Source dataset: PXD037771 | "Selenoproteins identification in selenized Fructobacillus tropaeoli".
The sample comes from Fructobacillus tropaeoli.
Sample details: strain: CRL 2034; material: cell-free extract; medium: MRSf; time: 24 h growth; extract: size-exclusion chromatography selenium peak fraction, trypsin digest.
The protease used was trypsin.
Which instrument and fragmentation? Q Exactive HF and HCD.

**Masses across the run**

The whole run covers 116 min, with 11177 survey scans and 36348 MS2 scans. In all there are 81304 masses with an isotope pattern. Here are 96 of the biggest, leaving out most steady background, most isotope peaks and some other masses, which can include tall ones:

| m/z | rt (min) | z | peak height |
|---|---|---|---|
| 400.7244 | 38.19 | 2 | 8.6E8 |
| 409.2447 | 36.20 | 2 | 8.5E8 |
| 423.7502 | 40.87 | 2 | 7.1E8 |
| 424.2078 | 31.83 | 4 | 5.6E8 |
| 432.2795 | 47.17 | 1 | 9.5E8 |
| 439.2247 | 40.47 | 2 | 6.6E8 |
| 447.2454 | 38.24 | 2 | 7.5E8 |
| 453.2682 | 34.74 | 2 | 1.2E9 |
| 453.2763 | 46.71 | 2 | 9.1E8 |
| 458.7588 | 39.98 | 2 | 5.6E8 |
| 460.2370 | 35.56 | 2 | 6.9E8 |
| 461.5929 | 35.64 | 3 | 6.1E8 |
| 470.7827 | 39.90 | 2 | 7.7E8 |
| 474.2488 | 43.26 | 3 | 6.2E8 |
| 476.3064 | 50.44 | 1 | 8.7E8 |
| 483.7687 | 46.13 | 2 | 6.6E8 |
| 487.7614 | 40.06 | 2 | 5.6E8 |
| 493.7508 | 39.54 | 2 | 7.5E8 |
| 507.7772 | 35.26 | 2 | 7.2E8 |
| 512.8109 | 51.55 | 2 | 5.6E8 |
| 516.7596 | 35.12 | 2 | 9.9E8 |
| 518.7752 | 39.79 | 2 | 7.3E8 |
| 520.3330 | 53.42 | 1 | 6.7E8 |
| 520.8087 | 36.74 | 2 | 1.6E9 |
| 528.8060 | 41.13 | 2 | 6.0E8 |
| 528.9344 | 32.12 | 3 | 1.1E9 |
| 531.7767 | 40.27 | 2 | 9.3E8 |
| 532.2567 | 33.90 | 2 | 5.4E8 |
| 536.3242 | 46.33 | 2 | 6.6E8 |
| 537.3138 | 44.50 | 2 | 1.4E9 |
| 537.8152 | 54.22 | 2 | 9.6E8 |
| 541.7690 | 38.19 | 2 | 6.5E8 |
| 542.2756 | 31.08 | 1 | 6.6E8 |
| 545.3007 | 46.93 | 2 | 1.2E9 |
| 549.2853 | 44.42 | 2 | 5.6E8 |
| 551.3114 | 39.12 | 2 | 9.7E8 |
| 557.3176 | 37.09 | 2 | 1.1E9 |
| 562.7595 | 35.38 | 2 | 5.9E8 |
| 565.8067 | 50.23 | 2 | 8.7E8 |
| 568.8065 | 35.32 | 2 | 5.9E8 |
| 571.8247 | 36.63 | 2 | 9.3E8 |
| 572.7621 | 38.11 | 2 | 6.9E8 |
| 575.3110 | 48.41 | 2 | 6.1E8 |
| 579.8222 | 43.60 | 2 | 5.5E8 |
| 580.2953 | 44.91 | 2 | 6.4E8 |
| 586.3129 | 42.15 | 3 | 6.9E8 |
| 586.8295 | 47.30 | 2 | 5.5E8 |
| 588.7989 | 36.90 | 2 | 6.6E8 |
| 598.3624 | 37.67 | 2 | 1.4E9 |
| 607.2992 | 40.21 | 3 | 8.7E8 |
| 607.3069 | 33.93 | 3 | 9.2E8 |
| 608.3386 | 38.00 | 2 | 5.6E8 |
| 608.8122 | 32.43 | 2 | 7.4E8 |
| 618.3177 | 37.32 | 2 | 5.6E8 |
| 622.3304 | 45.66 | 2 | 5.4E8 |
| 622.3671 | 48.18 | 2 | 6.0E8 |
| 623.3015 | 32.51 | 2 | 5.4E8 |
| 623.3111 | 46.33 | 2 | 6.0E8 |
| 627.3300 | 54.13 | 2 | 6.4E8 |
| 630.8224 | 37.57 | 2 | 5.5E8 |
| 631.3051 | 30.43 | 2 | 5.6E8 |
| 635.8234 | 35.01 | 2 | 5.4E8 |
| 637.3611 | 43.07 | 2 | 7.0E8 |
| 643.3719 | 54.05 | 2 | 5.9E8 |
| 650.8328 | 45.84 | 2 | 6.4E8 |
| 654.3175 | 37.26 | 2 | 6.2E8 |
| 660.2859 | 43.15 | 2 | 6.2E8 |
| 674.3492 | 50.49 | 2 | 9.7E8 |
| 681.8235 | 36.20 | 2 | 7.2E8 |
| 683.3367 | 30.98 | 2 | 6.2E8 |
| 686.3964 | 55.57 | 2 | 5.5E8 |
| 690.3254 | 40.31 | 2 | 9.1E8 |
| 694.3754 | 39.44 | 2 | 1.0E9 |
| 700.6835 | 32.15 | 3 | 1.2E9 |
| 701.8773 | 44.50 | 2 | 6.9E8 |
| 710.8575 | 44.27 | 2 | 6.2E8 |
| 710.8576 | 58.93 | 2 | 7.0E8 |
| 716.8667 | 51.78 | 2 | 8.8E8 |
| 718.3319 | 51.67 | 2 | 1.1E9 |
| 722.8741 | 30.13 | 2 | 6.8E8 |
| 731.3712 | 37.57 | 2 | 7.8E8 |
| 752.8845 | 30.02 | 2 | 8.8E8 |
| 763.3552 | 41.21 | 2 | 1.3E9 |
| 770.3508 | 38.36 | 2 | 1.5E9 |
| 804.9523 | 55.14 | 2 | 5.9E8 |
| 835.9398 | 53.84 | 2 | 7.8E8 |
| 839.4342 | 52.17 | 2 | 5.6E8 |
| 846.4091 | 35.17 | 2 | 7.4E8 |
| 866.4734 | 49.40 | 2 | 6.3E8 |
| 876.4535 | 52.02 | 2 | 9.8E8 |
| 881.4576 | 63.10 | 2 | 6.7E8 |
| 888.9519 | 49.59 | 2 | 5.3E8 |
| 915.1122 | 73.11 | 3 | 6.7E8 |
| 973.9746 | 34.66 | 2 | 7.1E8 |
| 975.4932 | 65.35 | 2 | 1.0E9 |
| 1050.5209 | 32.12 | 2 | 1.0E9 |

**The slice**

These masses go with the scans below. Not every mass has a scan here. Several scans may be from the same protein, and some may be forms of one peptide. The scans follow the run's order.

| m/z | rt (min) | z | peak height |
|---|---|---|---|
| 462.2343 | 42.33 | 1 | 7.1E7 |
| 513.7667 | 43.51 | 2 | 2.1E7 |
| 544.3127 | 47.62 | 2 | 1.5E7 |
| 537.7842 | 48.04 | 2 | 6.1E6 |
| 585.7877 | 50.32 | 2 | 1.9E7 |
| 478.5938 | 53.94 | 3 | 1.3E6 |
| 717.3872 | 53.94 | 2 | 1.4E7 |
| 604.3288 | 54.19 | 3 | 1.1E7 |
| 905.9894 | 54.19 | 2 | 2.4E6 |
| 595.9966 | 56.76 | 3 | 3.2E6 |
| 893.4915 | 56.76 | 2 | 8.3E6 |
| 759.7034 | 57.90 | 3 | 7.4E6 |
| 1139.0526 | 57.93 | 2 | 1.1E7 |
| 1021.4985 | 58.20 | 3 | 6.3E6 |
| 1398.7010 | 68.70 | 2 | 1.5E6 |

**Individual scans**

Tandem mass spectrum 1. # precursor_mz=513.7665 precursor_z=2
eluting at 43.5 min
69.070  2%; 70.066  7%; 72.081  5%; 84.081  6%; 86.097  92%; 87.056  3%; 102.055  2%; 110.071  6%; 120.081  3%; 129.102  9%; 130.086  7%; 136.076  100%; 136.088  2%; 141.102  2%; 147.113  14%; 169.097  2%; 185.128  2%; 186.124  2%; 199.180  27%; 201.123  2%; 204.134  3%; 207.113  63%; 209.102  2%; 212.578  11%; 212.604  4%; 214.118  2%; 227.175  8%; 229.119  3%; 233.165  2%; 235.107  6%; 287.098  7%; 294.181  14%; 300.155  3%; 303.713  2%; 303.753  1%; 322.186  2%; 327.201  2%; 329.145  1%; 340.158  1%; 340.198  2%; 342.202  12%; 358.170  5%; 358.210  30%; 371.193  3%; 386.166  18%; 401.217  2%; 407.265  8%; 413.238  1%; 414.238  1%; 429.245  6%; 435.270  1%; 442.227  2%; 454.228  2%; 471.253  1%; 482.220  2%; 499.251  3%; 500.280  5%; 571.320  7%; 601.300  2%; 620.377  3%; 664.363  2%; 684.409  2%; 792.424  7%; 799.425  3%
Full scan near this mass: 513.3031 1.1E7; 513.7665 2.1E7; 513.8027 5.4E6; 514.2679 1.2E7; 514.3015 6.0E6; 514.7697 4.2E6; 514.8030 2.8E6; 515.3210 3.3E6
Matched peaks:
136.076  imm(Y)
86.097  imm(L/I)
207.113  a2
386.166  int GDNV
294.181  y2
147.113  y1
129.102  y1-H2O
407.265  y3
792.424  y7
287.098  int GDN
130.086  y1-NH3
84.081  imm(K-NH3)
235.107  b2
72.081  imm(V)
120.081  imm(F)
87.056  imm(N)
620.377  y5
186.124  int NV-CO
214.118  int NV
327.201  int NVI
442.227  int DNVI
329.145  int DNV
Interpretation: AYGDNVIFK (secure, 99%)
Another precursor seems to contribute: ILDLAAAPGGK, charge 2, m/z 513.30; its peaks: y2 204.134, b2 227.175, b3 342.202, y4 358.210, y5 429.245, y6 500.280, y7 571.320, y9 799.425

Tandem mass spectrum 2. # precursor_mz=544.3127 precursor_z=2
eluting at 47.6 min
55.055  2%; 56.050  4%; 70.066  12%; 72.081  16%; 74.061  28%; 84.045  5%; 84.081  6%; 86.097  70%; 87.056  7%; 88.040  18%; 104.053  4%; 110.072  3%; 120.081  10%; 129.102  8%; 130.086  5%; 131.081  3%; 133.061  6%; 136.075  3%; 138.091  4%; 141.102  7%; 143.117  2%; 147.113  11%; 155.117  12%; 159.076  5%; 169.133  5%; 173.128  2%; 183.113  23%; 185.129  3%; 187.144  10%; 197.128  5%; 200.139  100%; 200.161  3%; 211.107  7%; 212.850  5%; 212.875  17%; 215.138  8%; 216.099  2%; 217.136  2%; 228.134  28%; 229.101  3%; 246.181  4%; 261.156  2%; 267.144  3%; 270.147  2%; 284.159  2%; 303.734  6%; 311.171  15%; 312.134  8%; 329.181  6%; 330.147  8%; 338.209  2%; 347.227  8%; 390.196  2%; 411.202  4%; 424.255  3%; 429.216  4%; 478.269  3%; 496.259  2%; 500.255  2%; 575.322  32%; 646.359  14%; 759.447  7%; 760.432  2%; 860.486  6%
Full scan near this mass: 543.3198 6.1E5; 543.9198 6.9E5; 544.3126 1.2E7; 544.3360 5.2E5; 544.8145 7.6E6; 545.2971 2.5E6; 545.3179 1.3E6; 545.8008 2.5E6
Matched peaks:
200.139  a2
86.097  imm(L/I)
575.322  y5
228.134  b2
74.061  imm(T)
72.081  imm(V)
311.171  b3-H2O
646.359  y6
70.066  imm(P)
147.113  y1
187.144  int LT-CO
129.102  y1-H2O
330.147  int PMT
347.227  y3
215.138  int LT
87.056  a1
759.447  y7
211.107  b2-NH3
84.081  imm(K-NH3)
329.181  b3
860.486  y8
130.086  y1-NH3
197.128  int LT-H2O
246.181  y2
104.053  imm(M)
429.216  int PMTV
229.101  int PM
478.269  y4
424.255  b4-H2O
185.129  int LA
Interpretation: NLTLAPMTVK (secure, 99%)

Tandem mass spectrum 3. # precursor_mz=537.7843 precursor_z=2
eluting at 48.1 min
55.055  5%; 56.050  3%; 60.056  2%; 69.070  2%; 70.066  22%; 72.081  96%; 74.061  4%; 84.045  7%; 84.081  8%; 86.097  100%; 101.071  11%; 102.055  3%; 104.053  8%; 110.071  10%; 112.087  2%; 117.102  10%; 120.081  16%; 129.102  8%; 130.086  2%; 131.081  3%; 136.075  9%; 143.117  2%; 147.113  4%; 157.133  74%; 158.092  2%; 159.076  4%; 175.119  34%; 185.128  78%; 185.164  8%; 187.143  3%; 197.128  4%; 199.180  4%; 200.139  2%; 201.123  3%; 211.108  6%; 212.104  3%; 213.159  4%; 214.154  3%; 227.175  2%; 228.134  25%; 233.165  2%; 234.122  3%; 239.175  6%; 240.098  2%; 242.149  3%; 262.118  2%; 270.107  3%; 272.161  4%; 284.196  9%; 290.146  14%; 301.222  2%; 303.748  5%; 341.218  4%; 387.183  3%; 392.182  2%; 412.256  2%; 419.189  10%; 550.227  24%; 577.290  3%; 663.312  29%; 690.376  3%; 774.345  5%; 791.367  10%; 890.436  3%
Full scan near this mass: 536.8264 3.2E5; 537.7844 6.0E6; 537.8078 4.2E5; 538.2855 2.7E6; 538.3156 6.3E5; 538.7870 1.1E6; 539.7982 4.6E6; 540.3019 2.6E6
Matched peaks:
86.097  imm(L/I)
72.081  imm(V)
185.128  b2
157.133  a2
175.119  y1
663.312  y5
228.134  int VQ
550.227  y4
290.146  y2
101.071  imm(Q)
419.189  y3
791.367  y6
284.196  b3
185.164  int LV-CO
104.053  imm(M)
84.045  imm(E-H2O)
774.345  y6-NH3
341.218  int LVQ
213.159  int LV
890.436  y7
214.154  int QL-CO
387.183  y6-H2O 2+
242.149  int QL
102.055  imm(E)
112.087  imm(R-NH3)
412.256  b4
200.139  int VQ-CO
158.092  y1-NH3
Interpretation: ALVQLMEDR (secure, 99%)

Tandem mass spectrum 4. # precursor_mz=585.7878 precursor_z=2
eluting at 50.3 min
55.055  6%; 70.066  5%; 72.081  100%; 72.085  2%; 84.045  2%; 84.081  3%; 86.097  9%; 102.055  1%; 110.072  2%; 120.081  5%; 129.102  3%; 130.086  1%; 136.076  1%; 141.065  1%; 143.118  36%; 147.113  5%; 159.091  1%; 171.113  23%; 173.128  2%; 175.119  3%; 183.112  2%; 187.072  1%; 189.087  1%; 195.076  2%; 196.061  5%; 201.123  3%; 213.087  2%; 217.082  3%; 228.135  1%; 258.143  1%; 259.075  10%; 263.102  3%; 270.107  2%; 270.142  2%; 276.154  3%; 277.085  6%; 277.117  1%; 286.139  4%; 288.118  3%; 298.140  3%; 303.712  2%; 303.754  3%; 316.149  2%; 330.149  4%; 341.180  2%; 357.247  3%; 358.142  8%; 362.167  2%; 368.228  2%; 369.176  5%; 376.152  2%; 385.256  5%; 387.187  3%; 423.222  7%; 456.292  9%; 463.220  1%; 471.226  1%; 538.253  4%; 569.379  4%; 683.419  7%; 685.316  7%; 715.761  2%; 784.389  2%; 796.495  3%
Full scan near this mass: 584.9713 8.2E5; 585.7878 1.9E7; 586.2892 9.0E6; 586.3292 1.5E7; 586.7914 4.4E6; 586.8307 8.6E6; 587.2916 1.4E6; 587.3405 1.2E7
Matched peaks:
72.081  imm(V)
143.118  a2
171.113  b2
685.316  y5
423.222  y3
120.081  imm(F)
147.113  y1
369.176  b4-H2O
538.253  y4
286.139  b3
387.187  b4
217.082  int DT
298.140  int DTV-H2O
288.118  int ADT
276.154  y2
84.081  imm(K-NH3)
263.102  int FD
201.123  int TV
129.102  y1-H2O
316.149  int DTV
270.107  int ADT-H2O
84.045  imm(E-H2O)
784.389  y6
362.167  int VFD
183.112  int TV-H2O
173.128  int TV-CO
277.117  int FE
187.072  int AD
130.086  y1-NH3
102.055  imm(E)
189.087  int DT-CO
463.220  int DTVF
258.143  a3
Interpretation: VADTVFDFEK (secure, 99%)

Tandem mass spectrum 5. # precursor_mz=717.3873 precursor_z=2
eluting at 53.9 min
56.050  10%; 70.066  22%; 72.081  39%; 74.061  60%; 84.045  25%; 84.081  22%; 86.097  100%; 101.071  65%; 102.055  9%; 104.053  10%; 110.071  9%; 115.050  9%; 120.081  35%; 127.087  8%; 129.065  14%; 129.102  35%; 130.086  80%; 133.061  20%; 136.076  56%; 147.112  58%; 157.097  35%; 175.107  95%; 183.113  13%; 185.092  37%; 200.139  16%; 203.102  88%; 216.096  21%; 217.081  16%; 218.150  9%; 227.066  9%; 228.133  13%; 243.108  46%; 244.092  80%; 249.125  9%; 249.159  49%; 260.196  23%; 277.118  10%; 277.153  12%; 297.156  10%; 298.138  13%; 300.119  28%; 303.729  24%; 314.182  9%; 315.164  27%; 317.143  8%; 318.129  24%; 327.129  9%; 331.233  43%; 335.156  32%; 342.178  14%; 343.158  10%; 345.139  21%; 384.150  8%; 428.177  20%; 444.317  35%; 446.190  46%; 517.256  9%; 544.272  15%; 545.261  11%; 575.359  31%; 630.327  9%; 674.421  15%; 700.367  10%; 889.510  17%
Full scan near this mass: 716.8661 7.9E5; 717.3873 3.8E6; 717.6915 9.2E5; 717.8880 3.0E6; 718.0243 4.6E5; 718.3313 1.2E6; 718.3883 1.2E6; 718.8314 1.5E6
Matched peaks:
86.097  imm(L/I)
175.107  a2
203.102  b2
244.092  int DQ
130.086  y1-NH3
101.071  imm(Q)
74.061  a1
147.112  y1
446.190  b4
331.233  y3
72.081  imm(V)
185.092  b2-H2O
444.317  y4
129.102  y1-H2O
575.359  y5
300.119  b3-H2O
315.164  int QVS
84.045  imm(Q-NH3)
318.129  b3
260.196  y2
84.081  imm(K-NH3)
345.139  int TDQ
216.096  int SQ
428.177  b4-H2O
889.510  y8
200.139  int QV-CO
217.081  int TD
674.421  y6
228.133  int QV
545.261  b5
104.053  imm(M)
297.156  int QVS-H2O
343.158  int DQV
327.129  int TDQ-H2O
Interpretation: TTDQVSQVMLALK (secure, 99%)

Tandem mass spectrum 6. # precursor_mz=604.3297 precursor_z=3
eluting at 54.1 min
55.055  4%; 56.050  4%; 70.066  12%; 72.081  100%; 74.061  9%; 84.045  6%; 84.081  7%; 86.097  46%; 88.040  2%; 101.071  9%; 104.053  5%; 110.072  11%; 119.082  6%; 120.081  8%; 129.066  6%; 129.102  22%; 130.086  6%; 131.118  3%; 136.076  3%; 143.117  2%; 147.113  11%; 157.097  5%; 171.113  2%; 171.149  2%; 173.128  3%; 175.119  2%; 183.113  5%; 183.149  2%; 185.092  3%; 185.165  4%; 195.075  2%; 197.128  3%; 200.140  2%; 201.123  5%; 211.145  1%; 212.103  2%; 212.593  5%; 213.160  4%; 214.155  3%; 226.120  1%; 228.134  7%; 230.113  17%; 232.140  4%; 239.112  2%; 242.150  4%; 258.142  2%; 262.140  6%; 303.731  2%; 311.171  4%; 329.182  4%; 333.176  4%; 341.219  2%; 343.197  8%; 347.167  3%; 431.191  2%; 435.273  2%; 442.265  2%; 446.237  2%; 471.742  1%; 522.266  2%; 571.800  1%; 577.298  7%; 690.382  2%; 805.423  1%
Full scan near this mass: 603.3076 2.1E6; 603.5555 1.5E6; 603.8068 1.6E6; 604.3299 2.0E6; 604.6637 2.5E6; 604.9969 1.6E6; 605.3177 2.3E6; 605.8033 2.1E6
Matched peaks:
72.081  imm(V)
86.097  imm(L/I)
129.102  y1-H2O
230.113  int TQ
70.066  imm(P)
147.113  y1
110.072  imm(H)
74.061  y1 2+
101.071  a2
120.081  imm(F)
343.197  int TQL
84.081  imm(K-NH3)
577.298  y5
228.134  b3
129.066  b2
130.086  y1-NH3
262.140  y2
84.045  imm(Q-NH3)
157.097  int GV
183.113  int VT-H2O
201.123  int VT
333.176  y3
242.150  int QL
329.182  b4
311.171  b4-H2O
213.160  int LV
185.165  int LV-CO
173.128  int VT-CO
214.155  int QL-CO
442.265  int VTQL
183.149  int LP-CO
690.382  y6
431.191  int PFAD
239.112  int TH
212.103  int TQ-H2O
88.040  imm(D)
200.140  a3
522.266  y9 2+
341.219  int QLV
211.145  int LP
471.742  y8 2+
571.800  y10 2+
805.423  y7
Interpretation: AGVTQLVVTHDLPFADK (secure, 99%)

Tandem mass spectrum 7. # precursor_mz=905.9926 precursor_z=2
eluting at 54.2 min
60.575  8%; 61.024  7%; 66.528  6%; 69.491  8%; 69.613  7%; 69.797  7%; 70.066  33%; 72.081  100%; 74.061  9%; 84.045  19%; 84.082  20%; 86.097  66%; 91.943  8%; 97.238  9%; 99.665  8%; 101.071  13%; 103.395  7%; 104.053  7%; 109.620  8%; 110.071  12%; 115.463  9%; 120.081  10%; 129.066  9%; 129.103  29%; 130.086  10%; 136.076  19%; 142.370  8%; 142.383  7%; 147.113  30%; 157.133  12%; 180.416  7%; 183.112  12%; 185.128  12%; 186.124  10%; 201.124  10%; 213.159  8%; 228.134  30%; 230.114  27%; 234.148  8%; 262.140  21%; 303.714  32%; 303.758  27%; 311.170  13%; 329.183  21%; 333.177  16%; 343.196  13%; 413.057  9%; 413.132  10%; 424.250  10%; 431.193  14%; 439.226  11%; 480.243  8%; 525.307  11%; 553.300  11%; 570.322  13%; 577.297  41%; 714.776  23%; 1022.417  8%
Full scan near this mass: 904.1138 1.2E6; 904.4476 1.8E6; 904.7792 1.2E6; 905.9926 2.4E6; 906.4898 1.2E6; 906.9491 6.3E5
The same neutral mass as scan 6, at another charge and at about the same time. Recurring here: scan 6's b2, b3, b4, y1, y2, y3 and y5.
Matched peaks:
72.081  imm(V)
86.097  imm(L/I)
577.297  y5
70.066  imm(P)
147.113  y1
228.134  b3
129.103  y1-H2O
230.114  int TQ
262.140  y2
329.183  b4
84.082  imm(K-NH3)
84.045  imm(Q-NH3)
333.177  y3
431.193  int PFAD
570.322  b6
311.170  b4-H2O
101.071  a2
343.196  int TQL
110.071  imm(H)
183.112  int VT-H2O
439.226  b5-H2O
553.300  b6-NH3
201.124  int VT
130.086  y1-NH3
120.081  imm(F)
129.066  b2
74.061  imm(T)
213.159  int LV
480.243  y4
Interpretation: AGVTQLVVTHDLPFADK (secure, 99%)

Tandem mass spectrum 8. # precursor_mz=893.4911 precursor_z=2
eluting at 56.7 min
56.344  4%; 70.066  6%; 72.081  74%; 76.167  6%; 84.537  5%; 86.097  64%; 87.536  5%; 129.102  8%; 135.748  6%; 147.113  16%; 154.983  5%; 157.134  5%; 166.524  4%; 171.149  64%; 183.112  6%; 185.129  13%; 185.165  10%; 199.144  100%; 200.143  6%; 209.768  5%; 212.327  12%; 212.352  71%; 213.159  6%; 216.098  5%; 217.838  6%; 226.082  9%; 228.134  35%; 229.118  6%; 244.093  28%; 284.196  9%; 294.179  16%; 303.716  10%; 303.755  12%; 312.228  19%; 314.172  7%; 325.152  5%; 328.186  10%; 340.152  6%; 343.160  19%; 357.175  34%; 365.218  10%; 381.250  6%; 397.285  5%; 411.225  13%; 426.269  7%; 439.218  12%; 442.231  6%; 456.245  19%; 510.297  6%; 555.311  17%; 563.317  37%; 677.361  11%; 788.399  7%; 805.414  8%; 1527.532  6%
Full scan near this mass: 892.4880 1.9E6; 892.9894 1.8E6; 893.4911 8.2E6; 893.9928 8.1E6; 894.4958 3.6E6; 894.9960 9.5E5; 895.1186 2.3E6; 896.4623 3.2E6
Matched peaks:
199.144  b2
72.081  imm(V)
86.097  imm(L/I)
171.149  a2
563.317  y5
228.134  int LN
357.175  int LNE
244.093  int NE
456.245  int VLNE
312.228  b3
343.160  int NEV
555.311  b5
147.113  y1
294.179  y2
677.361  y6
328.186  int VDL
185.165  int VL-CO
365.218  y3
226.082  int NE-H2O
805.414  y7
129.102  y1-H2O
788.399  y7-NH3
426.269  b4
213.159  int VL
229.118  int EV
70.066  imm(P)
216.098  int NE-CO
325.152  int NEV-H2O
Interpretation: VVLNEVDLVQNPTAFK (secure, 99%)

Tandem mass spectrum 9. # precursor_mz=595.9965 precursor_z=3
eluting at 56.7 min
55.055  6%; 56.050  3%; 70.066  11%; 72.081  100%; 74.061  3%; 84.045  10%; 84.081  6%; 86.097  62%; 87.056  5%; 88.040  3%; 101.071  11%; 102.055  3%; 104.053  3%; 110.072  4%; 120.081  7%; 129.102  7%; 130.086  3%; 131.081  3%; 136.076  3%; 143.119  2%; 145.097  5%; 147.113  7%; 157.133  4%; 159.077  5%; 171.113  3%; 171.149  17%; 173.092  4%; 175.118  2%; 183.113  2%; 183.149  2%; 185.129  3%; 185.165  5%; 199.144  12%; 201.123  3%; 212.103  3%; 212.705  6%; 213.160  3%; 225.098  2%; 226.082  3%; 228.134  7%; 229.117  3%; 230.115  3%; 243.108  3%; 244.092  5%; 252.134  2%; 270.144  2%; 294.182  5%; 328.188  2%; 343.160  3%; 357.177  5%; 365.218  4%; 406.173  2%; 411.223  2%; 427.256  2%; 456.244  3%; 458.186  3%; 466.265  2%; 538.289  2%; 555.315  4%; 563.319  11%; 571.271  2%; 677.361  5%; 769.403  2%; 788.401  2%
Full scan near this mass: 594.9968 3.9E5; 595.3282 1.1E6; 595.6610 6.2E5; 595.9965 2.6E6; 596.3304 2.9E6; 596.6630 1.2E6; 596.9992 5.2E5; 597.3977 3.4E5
The same neutral mass as scan 8, in a different charge state and at about the same time. Shared peaks include scan 8's b2, b5, y1, y2, y3, y5 and y6.
Matched peaks:
72.081  imm(V)
86.097  imm(L/I)
171.149  a2
199.144  b2
101.071  imm(Q)
563.319  y5
70.066  imm(P)
84.045  imm(E-H2O)
129.102  y1-H2O
120.081  imm(F)
228.134  int LN
147.113  y1
84.081  imm(K-NH3)
357.177  int LNE
677.361  y6
145.097  int TA-CO
294.182  y2
185.165  int VL-CO
244.092  int NE
87.056  imm(N)
173.092  int TA
365.218  y3
555.315  b5
201.123  int EV-CO
229.117  int EV
456.244  int VLNE
74.061  y1 2+
130.086  y1-NH3
243.108  int QN
102.055  imm(E)
343.160  int NEV
88.040  imm(D)
226.082  int NE-H2O
212.103  int NP
458.186  int NEVD
213.160  int VL
788.401  y7-NH3
328.188  int VDL
427.256  int VDLV
252.134  int PTA-H2O
769.403  b7
466.265  y4
538.289  b5-NH3
183.113  y3 2+
270.144  int PTA
Interpretation: VVLNEVDLVQNPTAFK (secure, 99%)

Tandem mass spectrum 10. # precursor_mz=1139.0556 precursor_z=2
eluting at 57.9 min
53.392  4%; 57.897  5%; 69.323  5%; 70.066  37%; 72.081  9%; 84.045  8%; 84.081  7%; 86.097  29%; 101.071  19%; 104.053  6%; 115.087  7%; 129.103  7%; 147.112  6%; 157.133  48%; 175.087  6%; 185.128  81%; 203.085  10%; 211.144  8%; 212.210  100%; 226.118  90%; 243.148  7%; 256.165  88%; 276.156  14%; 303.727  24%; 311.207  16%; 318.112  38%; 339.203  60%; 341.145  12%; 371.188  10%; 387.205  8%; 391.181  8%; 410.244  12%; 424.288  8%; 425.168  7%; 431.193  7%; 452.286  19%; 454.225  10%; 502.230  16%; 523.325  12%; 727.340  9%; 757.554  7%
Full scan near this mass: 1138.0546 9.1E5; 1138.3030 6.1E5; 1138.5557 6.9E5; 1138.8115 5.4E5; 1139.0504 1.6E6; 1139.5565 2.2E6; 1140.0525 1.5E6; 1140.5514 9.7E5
Matched peaks:
256.165  b3
185.128  b2
339.203  int PQI
157.133  a2
318.112  int AMD
70.066  imm(P)
86.097  imm(L/I)
452.286  int PQII
101.071  imm(Q)
502.230  b5
276.156  y2
523.325  int PQIIA
341.145  int DPQ
454.225  int DPQI
727.340  b7
84.045  imm(E-H2O)
391.181  y3
387.205  b4
129.103  y1-H2O
84.081  imm(K-NH3)
431.193  int LAMD
104.053  imm(M)
147.112  y1
Interpretation: ALAMDPQIIAYDEPTSGLDEK (probable, 90%)

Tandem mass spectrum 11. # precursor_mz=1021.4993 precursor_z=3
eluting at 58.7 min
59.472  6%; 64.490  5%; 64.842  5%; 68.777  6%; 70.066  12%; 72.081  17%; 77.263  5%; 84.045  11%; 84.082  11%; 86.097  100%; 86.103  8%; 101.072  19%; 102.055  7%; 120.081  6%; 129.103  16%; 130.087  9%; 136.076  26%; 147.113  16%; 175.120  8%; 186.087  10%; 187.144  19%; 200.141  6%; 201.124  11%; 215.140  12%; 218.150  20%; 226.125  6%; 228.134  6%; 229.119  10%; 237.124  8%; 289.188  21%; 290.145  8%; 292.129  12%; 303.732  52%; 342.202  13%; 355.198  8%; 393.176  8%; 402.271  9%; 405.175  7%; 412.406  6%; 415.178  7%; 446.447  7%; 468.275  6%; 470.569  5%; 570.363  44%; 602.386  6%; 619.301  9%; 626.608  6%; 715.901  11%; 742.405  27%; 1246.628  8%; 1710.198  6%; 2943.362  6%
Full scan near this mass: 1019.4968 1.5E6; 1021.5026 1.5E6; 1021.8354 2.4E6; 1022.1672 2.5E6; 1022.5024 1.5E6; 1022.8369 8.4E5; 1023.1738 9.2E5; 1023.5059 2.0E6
Matched peaks:
86.097  imm(L/I)
570.363  y6
742.405  y8
136.076  imm(Y)
289.188  y3
218.150  y2
187.144  a2
101.072  imm(Q)
72.081  imm(V)
129.103  y1-H2O
147.113  y1
342.202  int IDL
292.129  int YQ
70.066  imm(P)
215.140  b2
84.082  imm(K-NH3)
84.045  imm(E-H2O)
201.124  y2-NH3
229.119  int ID
186.087  int GQ
130.087  y1-NH3
402.271  y4
355.198  b4-H2O
393.176  int QTY
102.055  imm(E)
200.141  y2-H2O
228.134  int LN
Interpretation: TLTGLEDASN[Deamidated]GEIDLNGQTYQVGDPALAAK (outside chance, 30%); else TLTGLEDASNGEIDLN[Deamidated]GQTYQVGDPALAAK (outside chance, 25%)

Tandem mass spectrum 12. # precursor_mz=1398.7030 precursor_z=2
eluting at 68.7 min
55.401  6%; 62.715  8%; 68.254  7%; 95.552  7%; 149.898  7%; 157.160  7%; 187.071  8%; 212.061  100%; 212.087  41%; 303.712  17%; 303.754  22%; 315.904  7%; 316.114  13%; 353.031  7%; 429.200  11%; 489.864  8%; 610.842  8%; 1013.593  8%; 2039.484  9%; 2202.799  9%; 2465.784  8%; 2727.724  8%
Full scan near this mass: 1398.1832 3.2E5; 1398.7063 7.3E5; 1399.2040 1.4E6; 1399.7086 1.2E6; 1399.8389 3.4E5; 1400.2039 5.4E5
Matched peaks:
316.114  b3
429.200  b4
187.071  b2
Interpretation: ADELLSTLGLTDQADLYPYQLSGGQK (uncertain, 60%)

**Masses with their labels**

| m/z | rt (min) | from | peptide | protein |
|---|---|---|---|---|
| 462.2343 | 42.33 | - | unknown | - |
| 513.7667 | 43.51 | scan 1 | AYGDNVIFK | ATPase component (GlnQ) (A0A3F3GZ43) |
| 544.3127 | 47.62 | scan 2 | NLTLAPMTVK | ATPase component (GlnQ) (A0A3F3GZ43) |
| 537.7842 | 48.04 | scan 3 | ALVQLMEDR | ATPase component (CcmA) (A0ABM9MS20) |
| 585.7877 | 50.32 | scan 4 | VADTVFDFEK | ATPase component (GlnQ) (A0A3F3GZ43) |
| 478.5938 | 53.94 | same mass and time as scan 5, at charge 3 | TTDQVSQVMLALK | ATPase component (GlnQ) (A0A3F3GZ43) |
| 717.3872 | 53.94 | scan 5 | TTDQVSQVMLALK | ATPase component (GlnQ) (A0A3F3GZ43) |
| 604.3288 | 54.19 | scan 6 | AGVTQLVVTHDLPFADK | ATPase component (GlnQ) (A0A3F3GZ43) |
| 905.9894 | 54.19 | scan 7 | AGVTQLVVTHDLPFADK | ATPase component (GlnQ) (A0A3F3GZ43) |
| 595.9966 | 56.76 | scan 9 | VVLNEVDLVQNPTAFK | ATPase component (CcmA) (A0ABM9MS20) |
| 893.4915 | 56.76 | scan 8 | VVLNEVDLVQNPTAFK | ATPase component (CcmA) (A0ABM9MS20) |
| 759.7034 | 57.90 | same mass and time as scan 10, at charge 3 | ALAMDPQIIAYDEPTSGLDEK | ATPase component (GlnQ) (A0A3F3GZ43) |
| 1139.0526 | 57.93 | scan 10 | ALAMDPQIIAYDEPTSGLDEK | ATPase component (GlnQ) (A0A3F3GZ43) |
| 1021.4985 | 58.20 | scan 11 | TLTGLEDASN[Deamidated]GEIDLNGQTYQVGDPALAAK (only a guess) | ATPase component (GlnQ) (A0A3F3GZ43), if the peptide is right |
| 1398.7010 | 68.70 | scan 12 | ADELLSTLGLTDQADLYPYQLSGGQK (uncertain) | ATPase component (GlnQ) (A0A3F3GZ43), if the peptide is right |

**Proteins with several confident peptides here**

- Scans 1, 2, 4, 5, 6, 7 and 10: 6 peptides of ATPase component (GlnQ) (FTRO_0013710, A0A3F3GZ43). These scans cover residues 10-18, 94-103, 147-180 and 182-208 of its 212 residues. Scans 11 and 12 may belong here too.
- Scans 3, 8 and 9: 2 peptides of ATPase component (CcmA) (R53137_KAKDMLNK_00582, A0ABM9MS20). These scans cover residues 61-76 and 173-181 of its 238 residues.